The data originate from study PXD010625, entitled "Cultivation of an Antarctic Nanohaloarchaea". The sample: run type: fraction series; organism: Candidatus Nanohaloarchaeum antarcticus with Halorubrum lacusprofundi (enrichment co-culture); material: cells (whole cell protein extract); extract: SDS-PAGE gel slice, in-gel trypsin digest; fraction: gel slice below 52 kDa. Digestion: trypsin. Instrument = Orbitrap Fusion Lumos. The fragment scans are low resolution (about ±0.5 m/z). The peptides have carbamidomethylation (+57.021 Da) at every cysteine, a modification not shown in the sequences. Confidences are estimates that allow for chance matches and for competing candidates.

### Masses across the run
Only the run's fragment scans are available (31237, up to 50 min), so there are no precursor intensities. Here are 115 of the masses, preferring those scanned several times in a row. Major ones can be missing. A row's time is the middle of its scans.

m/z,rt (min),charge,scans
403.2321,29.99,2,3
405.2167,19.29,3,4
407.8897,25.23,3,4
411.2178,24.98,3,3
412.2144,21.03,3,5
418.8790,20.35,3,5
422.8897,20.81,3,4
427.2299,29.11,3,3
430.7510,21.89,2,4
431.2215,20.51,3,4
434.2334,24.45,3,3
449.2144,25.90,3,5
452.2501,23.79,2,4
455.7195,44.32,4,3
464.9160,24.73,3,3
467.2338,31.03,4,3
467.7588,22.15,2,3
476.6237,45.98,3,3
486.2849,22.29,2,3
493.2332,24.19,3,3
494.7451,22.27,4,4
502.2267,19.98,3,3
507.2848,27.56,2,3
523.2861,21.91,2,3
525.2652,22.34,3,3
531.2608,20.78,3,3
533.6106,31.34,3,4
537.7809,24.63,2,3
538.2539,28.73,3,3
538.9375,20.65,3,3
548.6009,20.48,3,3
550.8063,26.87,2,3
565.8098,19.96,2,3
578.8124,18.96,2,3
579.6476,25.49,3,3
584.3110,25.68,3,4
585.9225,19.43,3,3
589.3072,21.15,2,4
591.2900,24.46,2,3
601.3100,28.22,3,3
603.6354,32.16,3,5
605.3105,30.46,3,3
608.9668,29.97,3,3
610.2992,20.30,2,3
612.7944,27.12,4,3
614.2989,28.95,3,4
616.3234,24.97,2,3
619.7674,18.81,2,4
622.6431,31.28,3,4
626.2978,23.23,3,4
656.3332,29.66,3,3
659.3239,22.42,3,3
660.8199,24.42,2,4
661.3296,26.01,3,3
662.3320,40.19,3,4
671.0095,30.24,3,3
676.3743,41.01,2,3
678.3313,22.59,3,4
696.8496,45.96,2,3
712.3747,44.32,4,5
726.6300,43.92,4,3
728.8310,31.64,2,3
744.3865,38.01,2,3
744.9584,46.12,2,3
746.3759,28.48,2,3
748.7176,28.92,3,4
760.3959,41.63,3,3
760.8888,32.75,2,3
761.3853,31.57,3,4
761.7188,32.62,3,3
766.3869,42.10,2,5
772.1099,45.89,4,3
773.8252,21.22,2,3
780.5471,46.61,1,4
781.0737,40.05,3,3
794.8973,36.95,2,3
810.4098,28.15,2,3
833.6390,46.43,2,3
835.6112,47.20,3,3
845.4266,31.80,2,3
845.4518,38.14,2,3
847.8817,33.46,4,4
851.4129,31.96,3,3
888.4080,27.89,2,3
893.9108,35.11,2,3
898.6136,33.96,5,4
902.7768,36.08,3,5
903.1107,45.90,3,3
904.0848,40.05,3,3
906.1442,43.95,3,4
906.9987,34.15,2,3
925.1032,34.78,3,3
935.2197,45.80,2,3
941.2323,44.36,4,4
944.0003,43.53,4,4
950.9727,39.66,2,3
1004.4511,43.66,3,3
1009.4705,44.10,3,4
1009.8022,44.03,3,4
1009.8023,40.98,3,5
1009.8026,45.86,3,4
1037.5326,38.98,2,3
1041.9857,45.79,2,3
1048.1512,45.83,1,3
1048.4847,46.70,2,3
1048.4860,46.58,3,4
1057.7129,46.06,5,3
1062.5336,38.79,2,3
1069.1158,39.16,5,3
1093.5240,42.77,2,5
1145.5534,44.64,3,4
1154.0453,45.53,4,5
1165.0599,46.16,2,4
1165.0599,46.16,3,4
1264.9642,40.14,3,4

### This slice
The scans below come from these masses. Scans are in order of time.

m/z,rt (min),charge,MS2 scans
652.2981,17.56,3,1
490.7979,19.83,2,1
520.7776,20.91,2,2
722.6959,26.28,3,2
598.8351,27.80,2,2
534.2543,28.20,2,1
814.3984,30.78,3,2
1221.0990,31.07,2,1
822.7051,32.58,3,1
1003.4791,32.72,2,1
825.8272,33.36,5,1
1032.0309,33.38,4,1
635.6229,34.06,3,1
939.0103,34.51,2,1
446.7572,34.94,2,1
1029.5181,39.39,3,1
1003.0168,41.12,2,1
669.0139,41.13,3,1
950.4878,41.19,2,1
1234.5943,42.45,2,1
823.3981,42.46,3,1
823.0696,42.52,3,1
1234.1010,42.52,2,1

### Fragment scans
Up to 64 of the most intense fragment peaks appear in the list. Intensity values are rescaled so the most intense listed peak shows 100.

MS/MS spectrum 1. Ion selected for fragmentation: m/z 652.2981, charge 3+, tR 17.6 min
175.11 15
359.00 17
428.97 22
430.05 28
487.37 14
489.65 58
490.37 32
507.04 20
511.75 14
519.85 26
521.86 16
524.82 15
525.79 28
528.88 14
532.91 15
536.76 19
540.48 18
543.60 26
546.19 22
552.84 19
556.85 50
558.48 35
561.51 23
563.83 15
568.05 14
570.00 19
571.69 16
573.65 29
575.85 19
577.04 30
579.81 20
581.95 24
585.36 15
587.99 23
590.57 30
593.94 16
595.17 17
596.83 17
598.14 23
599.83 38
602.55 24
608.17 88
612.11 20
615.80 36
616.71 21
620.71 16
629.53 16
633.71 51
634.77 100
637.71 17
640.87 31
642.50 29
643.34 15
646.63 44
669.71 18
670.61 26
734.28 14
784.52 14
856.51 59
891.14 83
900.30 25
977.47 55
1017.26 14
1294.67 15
Candidates, best first: {"SRGSTSASAGDTSESRQDR": "60%"}
Fragment ions: y1 at 175.11, y10++ at 575.85, prec-H2O+++ at 646.63, b8 at 734.28, y15++ at 784.52, y17++ at 856.51, b18++ at 891.14, b11 at 977.47, b14 at 1294.67

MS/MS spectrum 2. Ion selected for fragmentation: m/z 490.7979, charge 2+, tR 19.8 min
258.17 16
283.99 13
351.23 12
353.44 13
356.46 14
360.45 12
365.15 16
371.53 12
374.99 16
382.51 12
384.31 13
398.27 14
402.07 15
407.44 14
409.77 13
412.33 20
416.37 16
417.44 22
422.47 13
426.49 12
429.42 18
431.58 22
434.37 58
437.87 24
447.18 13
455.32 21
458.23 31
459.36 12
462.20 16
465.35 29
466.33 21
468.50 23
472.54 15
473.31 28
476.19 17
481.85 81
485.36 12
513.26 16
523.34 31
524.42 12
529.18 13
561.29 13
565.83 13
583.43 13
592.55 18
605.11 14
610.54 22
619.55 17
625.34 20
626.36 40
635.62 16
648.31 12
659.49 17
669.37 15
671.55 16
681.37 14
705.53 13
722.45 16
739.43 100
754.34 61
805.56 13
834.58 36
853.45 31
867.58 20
Candidates, best first: {"LKNHLVEK": "70%"}
Fragment ions: b3 at 356.46, y7++ at 434.37, prec-H2O++ at 481.85, y5 at 625.34, b6 at 705.53, y6 at 739.43, b7 at 834.58, y7 at 867.58

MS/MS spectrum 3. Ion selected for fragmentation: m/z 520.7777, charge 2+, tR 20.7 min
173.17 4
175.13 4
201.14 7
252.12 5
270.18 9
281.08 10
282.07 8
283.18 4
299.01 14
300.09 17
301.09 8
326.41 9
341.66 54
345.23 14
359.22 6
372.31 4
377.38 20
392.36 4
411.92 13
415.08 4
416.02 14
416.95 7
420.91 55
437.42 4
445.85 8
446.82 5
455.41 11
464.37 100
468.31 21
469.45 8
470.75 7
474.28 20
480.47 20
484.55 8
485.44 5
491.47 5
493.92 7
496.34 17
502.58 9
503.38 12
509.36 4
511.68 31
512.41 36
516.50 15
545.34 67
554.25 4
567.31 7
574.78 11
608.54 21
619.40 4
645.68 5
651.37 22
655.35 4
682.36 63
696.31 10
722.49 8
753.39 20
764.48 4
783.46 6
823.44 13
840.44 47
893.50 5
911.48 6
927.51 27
Candidates, best first: {"LSSAHAELGR": "99%"}
Fragment ions: a2 at 173.17, y1 at 175.13, b2 at 201.14, b3-H2O at 270.18, y6++ at 341.66, y3 at 345.23, b4 at 359.22, y7++ at 377.38, y8-H2O++ at 411.92, y8++ at 420.91, y9-H2O++ at 455.41, y9++ at 464.37, a5 at 468.31, y4 at 474.28, b5 at 496.34, prec-H2O++ at 511.68, y5 at 545.34, b6 at 567.31, y6 at 682.36, b7 at 696.31, y7 at 753.39, y8-NH3 at 823.44, y8 at 840.44, y9 at 927.51

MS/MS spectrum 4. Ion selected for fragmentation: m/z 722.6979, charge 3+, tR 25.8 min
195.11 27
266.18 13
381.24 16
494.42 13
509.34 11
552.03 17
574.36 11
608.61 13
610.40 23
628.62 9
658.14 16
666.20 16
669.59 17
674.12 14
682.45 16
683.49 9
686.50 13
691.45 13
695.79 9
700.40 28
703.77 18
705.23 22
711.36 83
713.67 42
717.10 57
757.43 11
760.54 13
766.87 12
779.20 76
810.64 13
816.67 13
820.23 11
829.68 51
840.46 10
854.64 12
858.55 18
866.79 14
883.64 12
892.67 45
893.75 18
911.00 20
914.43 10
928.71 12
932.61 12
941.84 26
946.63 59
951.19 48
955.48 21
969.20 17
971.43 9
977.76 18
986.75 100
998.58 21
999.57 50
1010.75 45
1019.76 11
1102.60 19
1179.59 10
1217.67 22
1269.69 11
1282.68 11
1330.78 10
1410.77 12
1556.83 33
Candidates, best first: {"GHADKTPELDDETARALAQK": "99%"}
Fragment ions: b2 at 195.11, b3 at 266.18, b4 at 381.24, y9++ or b14+++ at 494.42, b5 at 509.34, y10++ at 552.03, b6 at 610.40, y18+++ at 658.14, y12++ at 666.20, b19+++ at 674.12, y6 at 686.50, y19+++ at 703.77, b13++ at 705.23, prec-H2O+++ at 717.10, y7 at 757.43, y14++ at 779.20, y15++ at 829.68, y8-H2O at 840.46, b16++ at 854.64, y8 at 858.55, b17++ at 911.00, b18++ at 946.63, y17++ at 951.19, y18++ at 986.75, b19++ at 1010.75, y10 at 1102.60, b11 at 1179.59, y11 at 1217.67, y12 at 1330.78, y14 at 1556.83

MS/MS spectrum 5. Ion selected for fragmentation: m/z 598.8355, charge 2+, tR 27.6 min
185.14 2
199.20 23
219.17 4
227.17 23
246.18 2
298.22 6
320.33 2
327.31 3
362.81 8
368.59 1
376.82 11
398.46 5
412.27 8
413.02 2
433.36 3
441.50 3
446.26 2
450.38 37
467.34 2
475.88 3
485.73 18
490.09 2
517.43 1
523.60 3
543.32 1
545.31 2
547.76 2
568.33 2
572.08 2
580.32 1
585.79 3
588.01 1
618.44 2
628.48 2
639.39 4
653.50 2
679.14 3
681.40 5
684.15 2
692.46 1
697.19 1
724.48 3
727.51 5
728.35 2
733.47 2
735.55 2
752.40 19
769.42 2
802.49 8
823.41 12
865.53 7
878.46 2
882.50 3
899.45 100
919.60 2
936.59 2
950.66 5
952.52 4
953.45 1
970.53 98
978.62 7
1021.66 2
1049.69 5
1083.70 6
Candidates, best first: {"LIAPGREQLAE": "99%"}
Fragment ions: a2 at 199.20, y2 at 219.17, b2 at 227.17, b3 at 298.22, y8++ at 450.38, y9++ at 485.73, y6-H2O at 727.51, y7 at 802.49, b8 at 865.53, y8-NH3 at 882.50, y8 at 899.45, a9 at 950.66, y9-H2O at 952.52, y9 at 970.53, b9 at 978.62, b10 at 1049.69, y10 at 1083.70

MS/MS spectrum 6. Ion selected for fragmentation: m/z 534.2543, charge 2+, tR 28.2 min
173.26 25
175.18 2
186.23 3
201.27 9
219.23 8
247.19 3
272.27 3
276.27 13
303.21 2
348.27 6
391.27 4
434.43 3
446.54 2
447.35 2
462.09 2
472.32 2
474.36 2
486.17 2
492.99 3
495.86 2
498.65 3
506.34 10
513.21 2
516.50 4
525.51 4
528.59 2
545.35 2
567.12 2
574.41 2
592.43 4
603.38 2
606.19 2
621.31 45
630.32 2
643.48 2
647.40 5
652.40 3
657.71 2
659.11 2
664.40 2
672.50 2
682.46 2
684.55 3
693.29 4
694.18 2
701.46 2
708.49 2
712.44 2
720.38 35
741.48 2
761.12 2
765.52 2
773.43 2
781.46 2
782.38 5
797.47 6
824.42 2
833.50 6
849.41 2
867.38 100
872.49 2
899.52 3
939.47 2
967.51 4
Candidates, best first: {"SIFVDDDTR": "99%"}
Fragment ions: a2 at 173.26, y1 at 175.18, b2 at 201.27, y2 at 276.27, b3 at 348.27, y3 at 391.27, y7++ at 434.43, b4 at 447.35, y4 at 506.34, y5-H2O at 603.38, y5 at 621.31, y6 at 720.38, y7-H2O at 849.41, y7 at 867.38

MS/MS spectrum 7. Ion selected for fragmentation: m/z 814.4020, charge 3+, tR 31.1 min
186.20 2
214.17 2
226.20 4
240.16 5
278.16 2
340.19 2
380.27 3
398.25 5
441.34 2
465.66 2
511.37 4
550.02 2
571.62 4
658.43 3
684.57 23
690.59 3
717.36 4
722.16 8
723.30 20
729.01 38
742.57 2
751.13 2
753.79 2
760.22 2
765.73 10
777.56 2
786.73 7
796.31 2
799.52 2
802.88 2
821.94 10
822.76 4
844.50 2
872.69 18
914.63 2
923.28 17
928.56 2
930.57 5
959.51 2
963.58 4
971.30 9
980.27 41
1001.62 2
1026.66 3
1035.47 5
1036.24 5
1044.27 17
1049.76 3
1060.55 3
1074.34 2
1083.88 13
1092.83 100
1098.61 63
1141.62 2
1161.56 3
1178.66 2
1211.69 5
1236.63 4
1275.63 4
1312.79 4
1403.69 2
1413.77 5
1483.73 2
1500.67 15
Candidates, best first: {"[Acetyl]-SQPQNTTAEATEGREDPILSVR": "99%"}
Fragment ions: b2-H2O at 240.16, y10++ at 571.62, y6 at 684.57, y13++ at 722.16, y20+++ at 729.01, y21-H2O+++ or y21-NH3+++ at 765.73, y14++ at 786.73, y15++ or b15++ at 821.94, y16++ at 872.69, y17++ at 923.28, y8 at 928.56, y18-H2O++ or a9 at 971.30, y18++ at 980.27, y19++ at 1044.27, y20++ at 1092.83, y10 at 1141.62

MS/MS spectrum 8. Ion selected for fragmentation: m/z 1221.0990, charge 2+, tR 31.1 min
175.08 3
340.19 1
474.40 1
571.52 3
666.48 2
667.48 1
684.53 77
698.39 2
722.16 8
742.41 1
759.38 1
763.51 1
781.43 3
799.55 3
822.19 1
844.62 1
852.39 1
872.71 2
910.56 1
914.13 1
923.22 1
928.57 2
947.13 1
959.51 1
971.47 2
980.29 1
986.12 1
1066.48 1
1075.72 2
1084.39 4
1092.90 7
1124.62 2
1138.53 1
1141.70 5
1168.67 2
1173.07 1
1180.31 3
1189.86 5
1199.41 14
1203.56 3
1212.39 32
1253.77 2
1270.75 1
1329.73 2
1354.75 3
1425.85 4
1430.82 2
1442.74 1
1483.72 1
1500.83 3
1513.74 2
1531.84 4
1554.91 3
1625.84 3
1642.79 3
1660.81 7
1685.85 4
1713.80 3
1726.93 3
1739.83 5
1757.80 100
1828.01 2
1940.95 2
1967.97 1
The same neutral mass as scan 7, in a different charge state and at about the same time. Recurring here: that scan's y6, y8, y10, y13++ and y20++.
Candidates, best first: {"[Acetyl]-SQPQNTTAEATEGREDPILSVR": "99%"}
Fragment ions: y1 at 175.08, y4 at 474.40, y6-H2O at 666.48, y6 at 684.53, b6 at 698.39, y13++ at 722.16, b7-H2O at 781.43, y7 at 799.55, b8-H2O at 852.39, y8 at 928.57, y20++ at 1092.90, y10-NH3 at 1124.62, y10 at 1141.70, prec-H2O++ at 1212.39, y12-NH3 at 1354.75, y13-NH3 at 1425.85, b14 at 1513.74, y14-NH3 at 1554.91, b15 at 1642.79, y16-NH3 at 1726.93, b16-H2O at 1739.83, b16 at 1757.80, b18 at 1967.97

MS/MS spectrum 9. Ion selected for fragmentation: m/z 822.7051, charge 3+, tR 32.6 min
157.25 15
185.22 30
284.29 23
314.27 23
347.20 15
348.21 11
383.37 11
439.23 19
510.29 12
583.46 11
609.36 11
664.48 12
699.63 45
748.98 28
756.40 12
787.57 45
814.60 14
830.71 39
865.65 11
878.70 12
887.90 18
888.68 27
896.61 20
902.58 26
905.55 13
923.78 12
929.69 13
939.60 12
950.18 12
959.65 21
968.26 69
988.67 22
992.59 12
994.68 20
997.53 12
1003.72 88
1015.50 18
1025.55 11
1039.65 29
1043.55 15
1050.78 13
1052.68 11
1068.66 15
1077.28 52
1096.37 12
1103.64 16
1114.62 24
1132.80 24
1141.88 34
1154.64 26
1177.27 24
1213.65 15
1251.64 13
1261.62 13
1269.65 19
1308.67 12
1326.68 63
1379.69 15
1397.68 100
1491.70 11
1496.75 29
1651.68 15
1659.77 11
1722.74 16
Candidates, best first: {"LAEFACDYVAGDDHDGFSIVHK": "99%"}
Fragment ions: a2 at 157.25, b2 at 185.22, y2 at 284.29, b3 at 314.27, y3 at 383.37, y5 at 583.46, y13++ at 699.63, y14++ at 748.98, y7 at 787.57, y15++ at 830.71, y16++ at 887.90, y8 at 902.58, y17++ at 968.26, y18-H2O++ at 994.68, y18++ at 1003.72, y9 at 1039.65, y19++ at 1077.28, y20-H2O++ at 1132.80, y20++ at 1141.88, y10 at 1154.64, y21++ at 1177.27, y11-H2O at 1251.64, y11 at 1269.65, y12-H2O at 1308.67, y12 at 1326.68, y13-H2O at 1379.69, y13 at 1397.68, y14 at 1496.75, y15 at 1659.77

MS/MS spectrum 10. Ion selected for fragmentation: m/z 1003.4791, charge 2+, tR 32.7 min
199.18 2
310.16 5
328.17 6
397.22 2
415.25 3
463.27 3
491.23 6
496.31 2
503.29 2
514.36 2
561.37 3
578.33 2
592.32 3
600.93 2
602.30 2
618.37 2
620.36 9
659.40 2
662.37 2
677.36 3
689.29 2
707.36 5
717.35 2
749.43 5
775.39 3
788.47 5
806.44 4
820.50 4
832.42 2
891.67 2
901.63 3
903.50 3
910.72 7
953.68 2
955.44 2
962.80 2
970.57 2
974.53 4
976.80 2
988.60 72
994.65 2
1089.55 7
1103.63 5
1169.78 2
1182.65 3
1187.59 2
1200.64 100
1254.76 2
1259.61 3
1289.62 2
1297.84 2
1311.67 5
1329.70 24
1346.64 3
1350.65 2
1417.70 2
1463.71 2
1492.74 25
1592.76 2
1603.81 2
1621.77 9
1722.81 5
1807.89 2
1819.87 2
Candidates, best first: {"VSPTEYEPDPAASTWVTR": "99%"}
Fragment ions: b5-H2O at 496.31, b5 at 514.36, y4 at 561.37, y11++ at 600.93, b6-H2O at 659.40, y5 at 662.37, b6 at 677.36, y6 at 749.43, b7-H2O at 788.47, b7 at 806.44, y7 at 820.50, y8 at 891.67, b8 at 903.50, y16++ at 910.72, y9-H2O at 970.57, y9 at 988.60, prec-H2O++ at 994.65, y10 at 1103.63, y11-H2O at 1182.65, y11 at 1200.64, y12-H2O at 1311.67, y12 at 1329.70, a14 at 1417.70, y13 at 1492.74, y14 at 1621.77, y15 at 1722.81, y16 at 1819.87

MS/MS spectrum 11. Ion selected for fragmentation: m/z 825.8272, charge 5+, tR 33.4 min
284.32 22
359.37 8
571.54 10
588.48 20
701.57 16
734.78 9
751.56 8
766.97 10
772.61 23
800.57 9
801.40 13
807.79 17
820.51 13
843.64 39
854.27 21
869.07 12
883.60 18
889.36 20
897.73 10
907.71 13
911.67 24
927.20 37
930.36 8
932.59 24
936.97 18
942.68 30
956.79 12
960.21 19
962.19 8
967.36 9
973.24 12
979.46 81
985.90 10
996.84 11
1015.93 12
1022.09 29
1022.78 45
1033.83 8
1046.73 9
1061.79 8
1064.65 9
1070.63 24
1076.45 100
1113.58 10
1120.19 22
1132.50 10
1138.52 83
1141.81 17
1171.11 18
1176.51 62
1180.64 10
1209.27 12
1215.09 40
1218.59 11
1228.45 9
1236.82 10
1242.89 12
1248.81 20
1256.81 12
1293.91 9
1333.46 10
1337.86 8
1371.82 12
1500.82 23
Candidates, best first: {"GIIVTNDGDYEGVISEREILQSHVEDDAKVAALTKPSR": "90%"}
Fragment ions: b3 at 284.32, y3 at 359.37, y5 at 588.48, y6 at 701.57, y7 at 772.61, y15++ at 800.57, y8 at 843.64, y16++ at 869.07, y9 at 942.68, b19-H2O++ at 1022.09, y10 at 1070.63, y31+++ at 1138.52, y11 at 1141.81, y33+++ at 1215.09, y12 at 1256.81, y13 at 1371.82, y14 at 1500.82

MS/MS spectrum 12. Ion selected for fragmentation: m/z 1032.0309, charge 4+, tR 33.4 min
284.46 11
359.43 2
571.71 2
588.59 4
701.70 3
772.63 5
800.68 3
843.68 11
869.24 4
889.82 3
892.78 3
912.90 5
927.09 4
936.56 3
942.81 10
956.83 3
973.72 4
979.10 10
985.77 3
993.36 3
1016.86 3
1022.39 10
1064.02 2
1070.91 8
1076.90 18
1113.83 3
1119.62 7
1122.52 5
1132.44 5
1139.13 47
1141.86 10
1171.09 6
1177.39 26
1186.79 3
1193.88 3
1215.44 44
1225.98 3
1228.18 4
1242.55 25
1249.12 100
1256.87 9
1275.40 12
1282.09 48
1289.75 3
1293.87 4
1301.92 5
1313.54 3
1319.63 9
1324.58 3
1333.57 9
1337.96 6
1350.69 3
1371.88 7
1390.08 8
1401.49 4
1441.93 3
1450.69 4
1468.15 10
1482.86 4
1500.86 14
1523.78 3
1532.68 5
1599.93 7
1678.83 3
The same neutral mass as scan 11, in a different charge state and at about the same time. Shared peaks include scan 11's y9, y10, y11, y12, y13, y14, y15++ and y16++.
Candidates, best first: {"GIIVTNDGDYEGVISEREILQSHVEDDAKVAALTKPSR": "90%"}
Fragment ions: b3 at 284.46, y3 at 359.43, y5 at 588.59, y6 at 701.70, y7 at 772.63, y15++ at 800.68, y8 at 843.68, y16++ at 869.24, y9 at 942.81, b19-H2O++ at 1022.39, y10 at 1070.91, y30+++ at 1119.62, y11 at 1141.86, y34-H2O+++ at 1242.55, y12 at 1256.87, b13 at 1333.57, y13 at 1371.88, y14-H2O at 1482.86, y14 at 1500.86, y15 at 1599.93, y30++ at 1678.83

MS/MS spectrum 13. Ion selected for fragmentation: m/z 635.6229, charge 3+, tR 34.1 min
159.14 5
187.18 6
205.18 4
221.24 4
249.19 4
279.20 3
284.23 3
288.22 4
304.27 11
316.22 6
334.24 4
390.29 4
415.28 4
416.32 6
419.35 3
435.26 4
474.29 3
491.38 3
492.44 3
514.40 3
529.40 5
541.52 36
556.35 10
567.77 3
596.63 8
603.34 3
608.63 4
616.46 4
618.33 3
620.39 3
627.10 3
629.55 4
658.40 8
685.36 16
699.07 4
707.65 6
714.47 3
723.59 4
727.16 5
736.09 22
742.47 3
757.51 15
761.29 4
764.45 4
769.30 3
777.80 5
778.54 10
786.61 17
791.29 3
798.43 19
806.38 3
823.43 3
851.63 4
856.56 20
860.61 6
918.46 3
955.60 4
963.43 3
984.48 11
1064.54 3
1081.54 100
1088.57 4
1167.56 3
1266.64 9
Candidates, best first: {"GEFTGFGQPWLEHDER": "99%"}
Fragment ions: b2 at 187.18, y2 at 304.27, b3-H2O at 316.22, b3 at 334.24, y3 at 419.35, b4 at 435.26, b5-H2O at 474.29, y8++ at 541.52, y4 at 556.35, y5 at 685.36, y12++ at 736.09, y13++ at 786.61, y6 at 798.43, b8-H2O at 806.38, y7 at 984.48, y8-NH3 at 1064.54, y8 at 1081.54, y10 at 1266.64

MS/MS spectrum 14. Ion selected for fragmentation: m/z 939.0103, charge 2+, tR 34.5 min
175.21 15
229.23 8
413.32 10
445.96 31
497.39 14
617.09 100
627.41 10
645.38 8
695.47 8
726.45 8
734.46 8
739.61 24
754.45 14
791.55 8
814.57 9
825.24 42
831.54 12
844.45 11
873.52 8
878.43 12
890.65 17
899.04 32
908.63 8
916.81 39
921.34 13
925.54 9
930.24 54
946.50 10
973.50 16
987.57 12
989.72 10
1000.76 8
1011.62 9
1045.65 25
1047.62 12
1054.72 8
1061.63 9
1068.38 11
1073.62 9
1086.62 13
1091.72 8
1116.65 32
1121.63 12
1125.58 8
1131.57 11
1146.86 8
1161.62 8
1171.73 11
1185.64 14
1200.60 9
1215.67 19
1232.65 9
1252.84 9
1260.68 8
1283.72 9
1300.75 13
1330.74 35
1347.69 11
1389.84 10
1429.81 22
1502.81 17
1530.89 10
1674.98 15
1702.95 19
Candidates, best first: {"VETTVDVAGDRFVLTVR": "98%"}
Fragment ions: y1 at 175.21, b2 at 229.23, b4-H2O at 413.32, y11++ at 617.09, b6-H2O at 627.41, b6 at 645.38, b13++ at 695.47, b7-H2O at 726.45, y6 at 734.46, y15++ at 825.24, a9 at 844.45, y7-NH3 at 873.52, y7 at 890.65, prec-H2O++ at 930.24, b10 at 987.57, y9-NH3 at 1045.65, y10-NH3 at 1116.65, b11-H2O at 1125.58, y11-NH3 at 1215.67, y11 at 1232.65, y12-NH3 at 1330.74, y12 at 1347.69, b13 at 1389.84, y13-NH3 at 1429.81, b14 at 1502.81, y14-NH3 at 1530.89, a16 at 1674.98, b16 at 1702.95

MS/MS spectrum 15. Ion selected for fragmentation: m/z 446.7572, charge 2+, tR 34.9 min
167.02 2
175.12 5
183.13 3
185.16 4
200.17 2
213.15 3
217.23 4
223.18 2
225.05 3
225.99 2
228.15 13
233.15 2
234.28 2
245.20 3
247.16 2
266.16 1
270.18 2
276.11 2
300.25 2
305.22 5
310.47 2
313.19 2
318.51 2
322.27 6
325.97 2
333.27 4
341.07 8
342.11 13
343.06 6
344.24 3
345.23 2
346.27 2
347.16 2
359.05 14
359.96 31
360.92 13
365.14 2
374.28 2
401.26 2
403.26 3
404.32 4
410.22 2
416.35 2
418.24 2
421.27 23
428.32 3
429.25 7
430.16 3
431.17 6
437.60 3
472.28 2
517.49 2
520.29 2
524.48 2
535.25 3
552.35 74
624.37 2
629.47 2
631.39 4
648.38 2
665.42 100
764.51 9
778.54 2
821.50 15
Candidates, best first: {"AGVLMVFR": "99%"}
Fragment ions: y1 at 175.12, b3 at 228.15, y2-NH3 at 305.22, y2 at 322.27, y5++ at 333.27, y3-H2O at 403.26, y3-NH3 at 404.32, y3 at 421.27, b5 at 472.28, y4-NH3 at 535.25, y4 at 552.35, y5-NH3 at 648.38, y5 at 665.42, y6 at 764.51, y7 at 821.50

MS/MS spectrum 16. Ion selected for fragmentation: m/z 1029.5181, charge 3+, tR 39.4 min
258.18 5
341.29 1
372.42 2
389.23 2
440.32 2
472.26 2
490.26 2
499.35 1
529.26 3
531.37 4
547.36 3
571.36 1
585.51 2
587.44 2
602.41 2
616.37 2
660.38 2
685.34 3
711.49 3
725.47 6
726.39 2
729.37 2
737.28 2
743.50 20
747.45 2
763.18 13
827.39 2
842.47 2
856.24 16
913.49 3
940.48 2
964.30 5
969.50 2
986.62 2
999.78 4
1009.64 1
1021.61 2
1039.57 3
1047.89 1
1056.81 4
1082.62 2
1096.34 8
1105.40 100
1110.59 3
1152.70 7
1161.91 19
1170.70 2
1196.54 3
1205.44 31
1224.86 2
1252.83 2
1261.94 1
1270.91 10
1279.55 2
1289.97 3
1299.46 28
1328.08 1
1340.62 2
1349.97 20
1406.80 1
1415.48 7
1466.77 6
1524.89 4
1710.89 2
Candidates, best first: {"SAVMTGMSLPNATDADAALVAIAGDPDRISR": "99%"}
Fragment ions: b3 at 258.18, y6++ at 372.42, b5-H2O at 472.26, b5 at 490.26, b6-H2O at 529.26, y4 at 531.37, b6 at 547.36, y6-H2O at 725.47, y6-H2O M+1 at 726.39, y6 at 743.50, b8-H2O at 747.45, y15++ at 763.18, y17++ at 856.24, y18++ at 913.49, y19++ at 964.30, y9-NH3 at 969.50, y20++ at 999.78, y21++ at 1056.81, y10-NH3 at 1082.62, y22++ at 1105.40, y23++ at 1161.91, y24++ at 1205.44, y25++ at 1270.91, y26++ at 1299.46, y27-H2O++ at 1340.62, y27++ at 1349.97, y28++ at 1415.48, y15 at 1524.89, y17 at 1710.89

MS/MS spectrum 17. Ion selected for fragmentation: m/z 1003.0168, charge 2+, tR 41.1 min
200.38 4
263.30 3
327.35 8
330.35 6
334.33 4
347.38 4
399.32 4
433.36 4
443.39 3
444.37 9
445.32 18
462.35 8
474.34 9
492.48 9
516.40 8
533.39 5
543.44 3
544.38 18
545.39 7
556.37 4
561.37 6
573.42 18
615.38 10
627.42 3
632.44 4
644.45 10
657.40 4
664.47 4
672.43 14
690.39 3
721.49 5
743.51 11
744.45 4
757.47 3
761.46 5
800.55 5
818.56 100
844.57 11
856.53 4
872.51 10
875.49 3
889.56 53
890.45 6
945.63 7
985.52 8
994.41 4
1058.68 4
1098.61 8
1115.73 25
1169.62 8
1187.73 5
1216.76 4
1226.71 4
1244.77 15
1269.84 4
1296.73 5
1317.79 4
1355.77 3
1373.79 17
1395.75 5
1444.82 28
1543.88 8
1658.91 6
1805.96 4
Candidates, best first: {"QAFDVAEELLAPGGDFVVK": "99%"}
Fragment ions: b2 at 200.38, y3-H2O at 327.35, b3-NH3 at 330.35, b3 at 347.38, b4-H2O at 444.37, b4-NH3 or y9++ at 445.32, b4 at 462.35, y4-H2O at 474.34, y4 at 492.48, a5 at 533.39, b5-H2O at 543.44, b5-NH3 at 544.38, b5-NH3 M+1 at 545.39, b5 at 561.37, b6-NH3 at 615.38, b6 at 632.44, y6 at 664.47, y7 at 721.49, b7-H2O at 743.51, b7 at 761.46, y8-H2O at 800.55, y8 at 818.56, b8-H2O or y9-NH3 at 872.51, y9 at 889.56, b8 at 890.45, b10-H2O at 1098.61, y11 at 1115.73, b11-H2O at 1169.62, b11 at 1187.73, y12-H2O at 1226.71, y12 at 1244.77, y13-H2O at 1355.77, y13 at 1373.79, y14 at 1444.82, y15 at 1543.88, y16 at 1658.91, y17 at 1805.96

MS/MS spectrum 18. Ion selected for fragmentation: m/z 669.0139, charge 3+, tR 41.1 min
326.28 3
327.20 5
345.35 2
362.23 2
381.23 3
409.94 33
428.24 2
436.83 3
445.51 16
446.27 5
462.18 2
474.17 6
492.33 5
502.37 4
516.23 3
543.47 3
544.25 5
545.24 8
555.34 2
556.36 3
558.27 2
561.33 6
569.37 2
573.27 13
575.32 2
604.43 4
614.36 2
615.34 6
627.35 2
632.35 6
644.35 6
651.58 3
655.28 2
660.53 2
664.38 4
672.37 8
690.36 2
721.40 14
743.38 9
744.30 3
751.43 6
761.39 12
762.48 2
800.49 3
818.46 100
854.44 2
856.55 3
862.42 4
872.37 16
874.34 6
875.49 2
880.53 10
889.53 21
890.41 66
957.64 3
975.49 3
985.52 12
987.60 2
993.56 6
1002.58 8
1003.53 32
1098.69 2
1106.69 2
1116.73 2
Same neutral mass as scan 17, at another charge and at about the same time. The peaks in common include that scan's b6, b7, b8, y4, y6, y7, y8 and y9.
Candidates, best first: {"QAFDVAEELLAPGGDFVVK": "99%"}
Fragment ions: y3 at 345.35, y8++ at 409.94, y9++ at 445.51, b4 at 462.18, y4 at 492.33, b5-NH3 at 544.25, b5 at 561.33, b6-NH3 at 615.34, b6 at 632.35, y6 at 664.38, y7 at 721.40, b7-H2O at 743.38, b7-H2O M+1 at 744.30, b7 at 761.39, b7 M+1 at 762.48, y8-H2O at 800.49, y8 at 818.46, a8 at 862.42, b8-H2O at 872.37, b17++ at 880.53, y9 at 889.53, b8 at 890.41, b9-H2O or y10-NH3 at 985.52, y10 at 1002.58, b9 at 1003.53, b10 at 1116.73

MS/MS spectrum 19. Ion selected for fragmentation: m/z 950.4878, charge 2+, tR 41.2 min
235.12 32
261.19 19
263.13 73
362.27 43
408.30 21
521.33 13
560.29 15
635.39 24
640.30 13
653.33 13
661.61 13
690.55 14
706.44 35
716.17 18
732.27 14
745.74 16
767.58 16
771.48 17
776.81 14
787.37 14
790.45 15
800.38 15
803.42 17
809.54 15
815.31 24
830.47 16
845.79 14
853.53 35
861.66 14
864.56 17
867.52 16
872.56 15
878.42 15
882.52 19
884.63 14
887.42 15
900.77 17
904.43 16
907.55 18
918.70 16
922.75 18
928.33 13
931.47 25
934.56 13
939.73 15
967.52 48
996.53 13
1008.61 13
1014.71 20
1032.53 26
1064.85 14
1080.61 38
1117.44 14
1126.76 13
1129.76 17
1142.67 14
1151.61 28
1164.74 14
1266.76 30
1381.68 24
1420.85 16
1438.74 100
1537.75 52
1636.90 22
Candidates, best first: {"VYVVGDDALNFANIFNK via the M+1 peak": "99%"}
Fragment ions: a2 at 235.12, y2 at 261.19, b2 at 263.13, b3 at 362.27, y3 at 408.30, y4 at 521.33, y5 at 635.39, y6 at 706.44, y7 at 853.53, y16++ at 900.77, y8 at 967.52, y9 at 1080.61, y10 at 1151.61, y11 at 1266.76, y12 at 1381.68, y13 at 1438.74, y14 at 1537.75, y15 at 1636.90

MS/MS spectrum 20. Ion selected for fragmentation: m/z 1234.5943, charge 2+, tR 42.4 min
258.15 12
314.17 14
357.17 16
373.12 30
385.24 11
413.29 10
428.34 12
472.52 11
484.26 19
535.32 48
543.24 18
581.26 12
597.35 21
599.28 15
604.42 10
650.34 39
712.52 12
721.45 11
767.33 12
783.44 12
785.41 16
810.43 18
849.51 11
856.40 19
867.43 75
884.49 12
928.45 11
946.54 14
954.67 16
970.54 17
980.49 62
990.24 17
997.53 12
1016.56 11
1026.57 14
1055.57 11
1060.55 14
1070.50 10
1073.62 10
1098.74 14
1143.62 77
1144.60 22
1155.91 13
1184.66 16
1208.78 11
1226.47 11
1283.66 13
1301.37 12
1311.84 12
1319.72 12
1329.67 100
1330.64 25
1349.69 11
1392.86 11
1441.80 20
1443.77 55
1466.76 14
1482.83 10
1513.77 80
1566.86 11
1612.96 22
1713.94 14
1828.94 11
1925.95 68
Candidates, best first: {"AVADADPDTVALWYLGCN[Deamidated]GFAIK": "99%"}
Fragment ions: y3-NH3 at 314.17, b4 at 357.17, b5 at 428.34, y5 at 535.32, b6 at 543.24, y6 at 650.34, y7 at 810.43, y8-H2O at 849.51, b9 at 856.40, y8 at 867.43, y17-H2O++ at 954.67, y9 at 980.49, b11 at 1026.57, y10 at 1143.62, y10 M+1 at 1144.60, y11 at 1329.67, y11 M+1 at 1330.64, y13 at 1513.77, y14 at 1612.96, y15 at 1713.94, y16 at 1828.94, y17 at 1925.95

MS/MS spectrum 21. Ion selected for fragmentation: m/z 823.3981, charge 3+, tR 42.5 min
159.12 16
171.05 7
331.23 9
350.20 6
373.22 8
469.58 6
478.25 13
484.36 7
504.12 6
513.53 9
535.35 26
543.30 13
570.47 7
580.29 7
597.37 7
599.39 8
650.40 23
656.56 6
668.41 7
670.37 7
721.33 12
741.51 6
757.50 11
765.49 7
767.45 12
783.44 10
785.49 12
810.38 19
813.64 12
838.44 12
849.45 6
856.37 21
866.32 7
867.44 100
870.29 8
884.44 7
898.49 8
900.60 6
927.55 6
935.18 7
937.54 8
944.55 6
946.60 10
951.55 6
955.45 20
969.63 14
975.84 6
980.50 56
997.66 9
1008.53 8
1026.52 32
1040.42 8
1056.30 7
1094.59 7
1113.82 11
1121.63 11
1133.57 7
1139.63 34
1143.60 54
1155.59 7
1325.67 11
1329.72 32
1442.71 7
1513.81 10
The same neutral mass as scan 20, in a different charge state and at about the same time. Recurring here: that scan's y5, y6, y7, y8, y9, y10, y11 and y13.
Candidates, best first: {"AVADADPDTVALWYLGCN[Deamidated]GFAIK": "99%"}
Fragment ions: immonium W at 159.12, b2 at 171.05, y3 at 331.23, y4 at 478.25, y5 at 535.35, b6 at 543.30, b12++ at 570.47, y6 at 650.40, y13++ at 757.50, y7 at 810.38, b9-H2O at 838.44, y8-H2O at 849.45, b9 at 856.37, y8 at 867.44, a10 at 927.55, b10-H2O at 937.54, b10 at 955.45, y9 at 980.50, b11-H2O at 1008.53, b11 at 1026.52, y20++ at 1113.82, b12-H2O at 1121.63, b12 at 1139.63, y10 at 1143.60, b13 at 1325.67, y11 at 1329.72, y12 at 1442.71, y13 at 1513.81

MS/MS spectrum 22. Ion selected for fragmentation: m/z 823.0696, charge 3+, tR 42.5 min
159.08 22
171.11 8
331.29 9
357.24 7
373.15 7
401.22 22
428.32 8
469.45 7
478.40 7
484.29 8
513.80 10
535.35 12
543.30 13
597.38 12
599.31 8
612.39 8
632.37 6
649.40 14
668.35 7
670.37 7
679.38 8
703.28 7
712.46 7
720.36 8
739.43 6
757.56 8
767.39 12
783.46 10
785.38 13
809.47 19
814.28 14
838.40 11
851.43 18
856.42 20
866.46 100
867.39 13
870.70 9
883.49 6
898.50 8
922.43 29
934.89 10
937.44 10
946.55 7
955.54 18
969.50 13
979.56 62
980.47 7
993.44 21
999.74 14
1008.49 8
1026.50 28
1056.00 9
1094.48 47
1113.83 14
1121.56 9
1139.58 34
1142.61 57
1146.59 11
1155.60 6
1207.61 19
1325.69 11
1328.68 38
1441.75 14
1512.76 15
Relative to scan 21, this peptide measures about 0.99 Da lighter. Recurring here: scan 21's b10, b11, b12, b13, y3, y4, y5 and y20++.
Candidates, best first: {"AVADADPDTVALWYLGCNGFAIK": "99%"}
Fragment ions: immonium W at 159.08, b2 at 171.11, y3 at 331.29, b4 at 357.24, b5 at 428.32, y4 at 478.40, b11++ at 513.80, y5 at 535.35, b6 at 543.30, y6-NH3 at 632.37, y6 at 649.40, y12-H2O++ at 712.46, y7 at 809.47, b9-H2O at 838.40, b9 at 856.42, y8 at 866.46, y8 M+1 at 867.39, b10-H2O at 937.44, b10 at 955.54, y9 at 979.56, y9 M+1 at 980.47, b11-H2O at 1008.49, b11 at 1026.50, y19++ at 1056.00, y20++ at 1113.83, b12-H2O at 1121.56, b12 at 1139.58, y10 at 1142.61, b13 at 1325.69, y11 at 1328.68, y12 at 1441.75, y13 at 1512.76

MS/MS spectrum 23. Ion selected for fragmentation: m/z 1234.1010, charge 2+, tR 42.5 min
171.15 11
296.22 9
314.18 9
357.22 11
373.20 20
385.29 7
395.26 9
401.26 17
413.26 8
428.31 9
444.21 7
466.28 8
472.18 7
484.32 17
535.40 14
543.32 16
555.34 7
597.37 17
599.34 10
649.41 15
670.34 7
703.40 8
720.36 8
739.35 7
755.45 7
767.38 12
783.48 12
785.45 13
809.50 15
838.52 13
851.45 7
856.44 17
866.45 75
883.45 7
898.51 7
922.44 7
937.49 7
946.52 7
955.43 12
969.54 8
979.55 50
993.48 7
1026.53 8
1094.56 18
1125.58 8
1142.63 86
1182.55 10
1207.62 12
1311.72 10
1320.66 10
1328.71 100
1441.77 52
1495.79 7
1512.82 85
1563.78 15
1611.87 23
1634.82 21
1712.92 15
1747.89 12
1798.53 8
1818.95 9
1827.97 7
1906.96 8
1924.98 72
The same neutral mass as scan 22, at another charge and at about the same time. Shared peaks include that scan's y6, y7, y8, y9, y10, y11, y12 and y13.
Candidates, best first: {"AVADADPDTVALWYLGCNGFAIK": "99%"}
Fragment ions: b2 at 171.15, y3-NH3 at 314.18, b4 at 357.22, b5 at 428.31, y5 at 535.40, b6 at 543.32, y6 at 649.41, b8 at 755.45, y7 at 809.50, b9-H2O at 838.52, b9 at 856.44, y8 at 866.45, b10-H2O at 937.49, b10 at 955.43, y9 at 979.55, b11 at 1026.53, y10-NH3 at 1125.58, y10 at 1142.63, y11-NH3 at 1311.72, y11 at 1328.71, y12 at 1441.77, y13-NH3 at 1495.79, y13 at 1512.82, y14 at 1611.87, y15 at 1712.92, b17 at 1818.95, y16 at 1827.97, y17-H2O at 1906.96, y17 at 1924.98

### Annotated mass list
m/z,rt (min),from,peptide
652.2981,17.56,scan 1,SRGSTSASAGDTSESRQDR (uncertain)
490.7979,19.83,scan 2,LKNHLVEK (uncertain)
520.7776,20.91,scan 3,LSSAHAELGR
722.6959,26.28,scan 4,GHADKTPELDDETARALAQK
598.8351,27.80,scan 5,LIAPGREQLAE
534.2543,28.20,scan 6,SIFVDDDTR
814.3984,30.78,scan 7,[Acetyl]-SQPQNTTAEATEGREDPILSVR
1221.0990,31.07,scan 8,[Acetyl]-SQPQNTTAEATEGREDPILSVR
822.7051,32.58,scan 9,LAEFACDYVAGDDHDGFSIVHK
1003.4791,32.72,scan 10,VSPTEYEPDPAASTWVTR
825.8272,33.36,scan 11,GIIVTNDGDYEGVISEREILQSHVEDDAKVAALTKPSR
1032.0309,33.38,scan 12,GIIVTNDGDYEGVISEREILQSHVEDDAKVAALTKPSR
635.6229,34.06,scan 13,GEFTGFGQPWLEHDER
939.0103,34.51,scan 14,VETTVDVAGDRFVLTVR
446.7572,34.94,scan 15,AGVLMVFR
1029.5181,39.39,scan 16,SAVMTGMSLPNATDADAALVAIAGDPDRISR
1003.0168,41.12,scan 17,QAFDVAEELLAPGGDFVVK
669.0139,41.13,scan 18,QAFDVAEELLAPGGDFVVK
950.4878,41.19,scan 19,VYVVGDDALNFANIFNK via the M+1 peak
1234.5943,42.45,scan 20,AVADADPDTVALWYLGCN[Deamidated]GFAIK
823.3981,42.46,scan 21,AVADADPDTVALWYLGCN[Deamidated]GFAIK
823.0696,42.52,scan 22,AVADADPDTVALWYLGCNGFAIK
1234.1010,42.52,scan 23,AVADADPDTVALWYLGCNGFAIK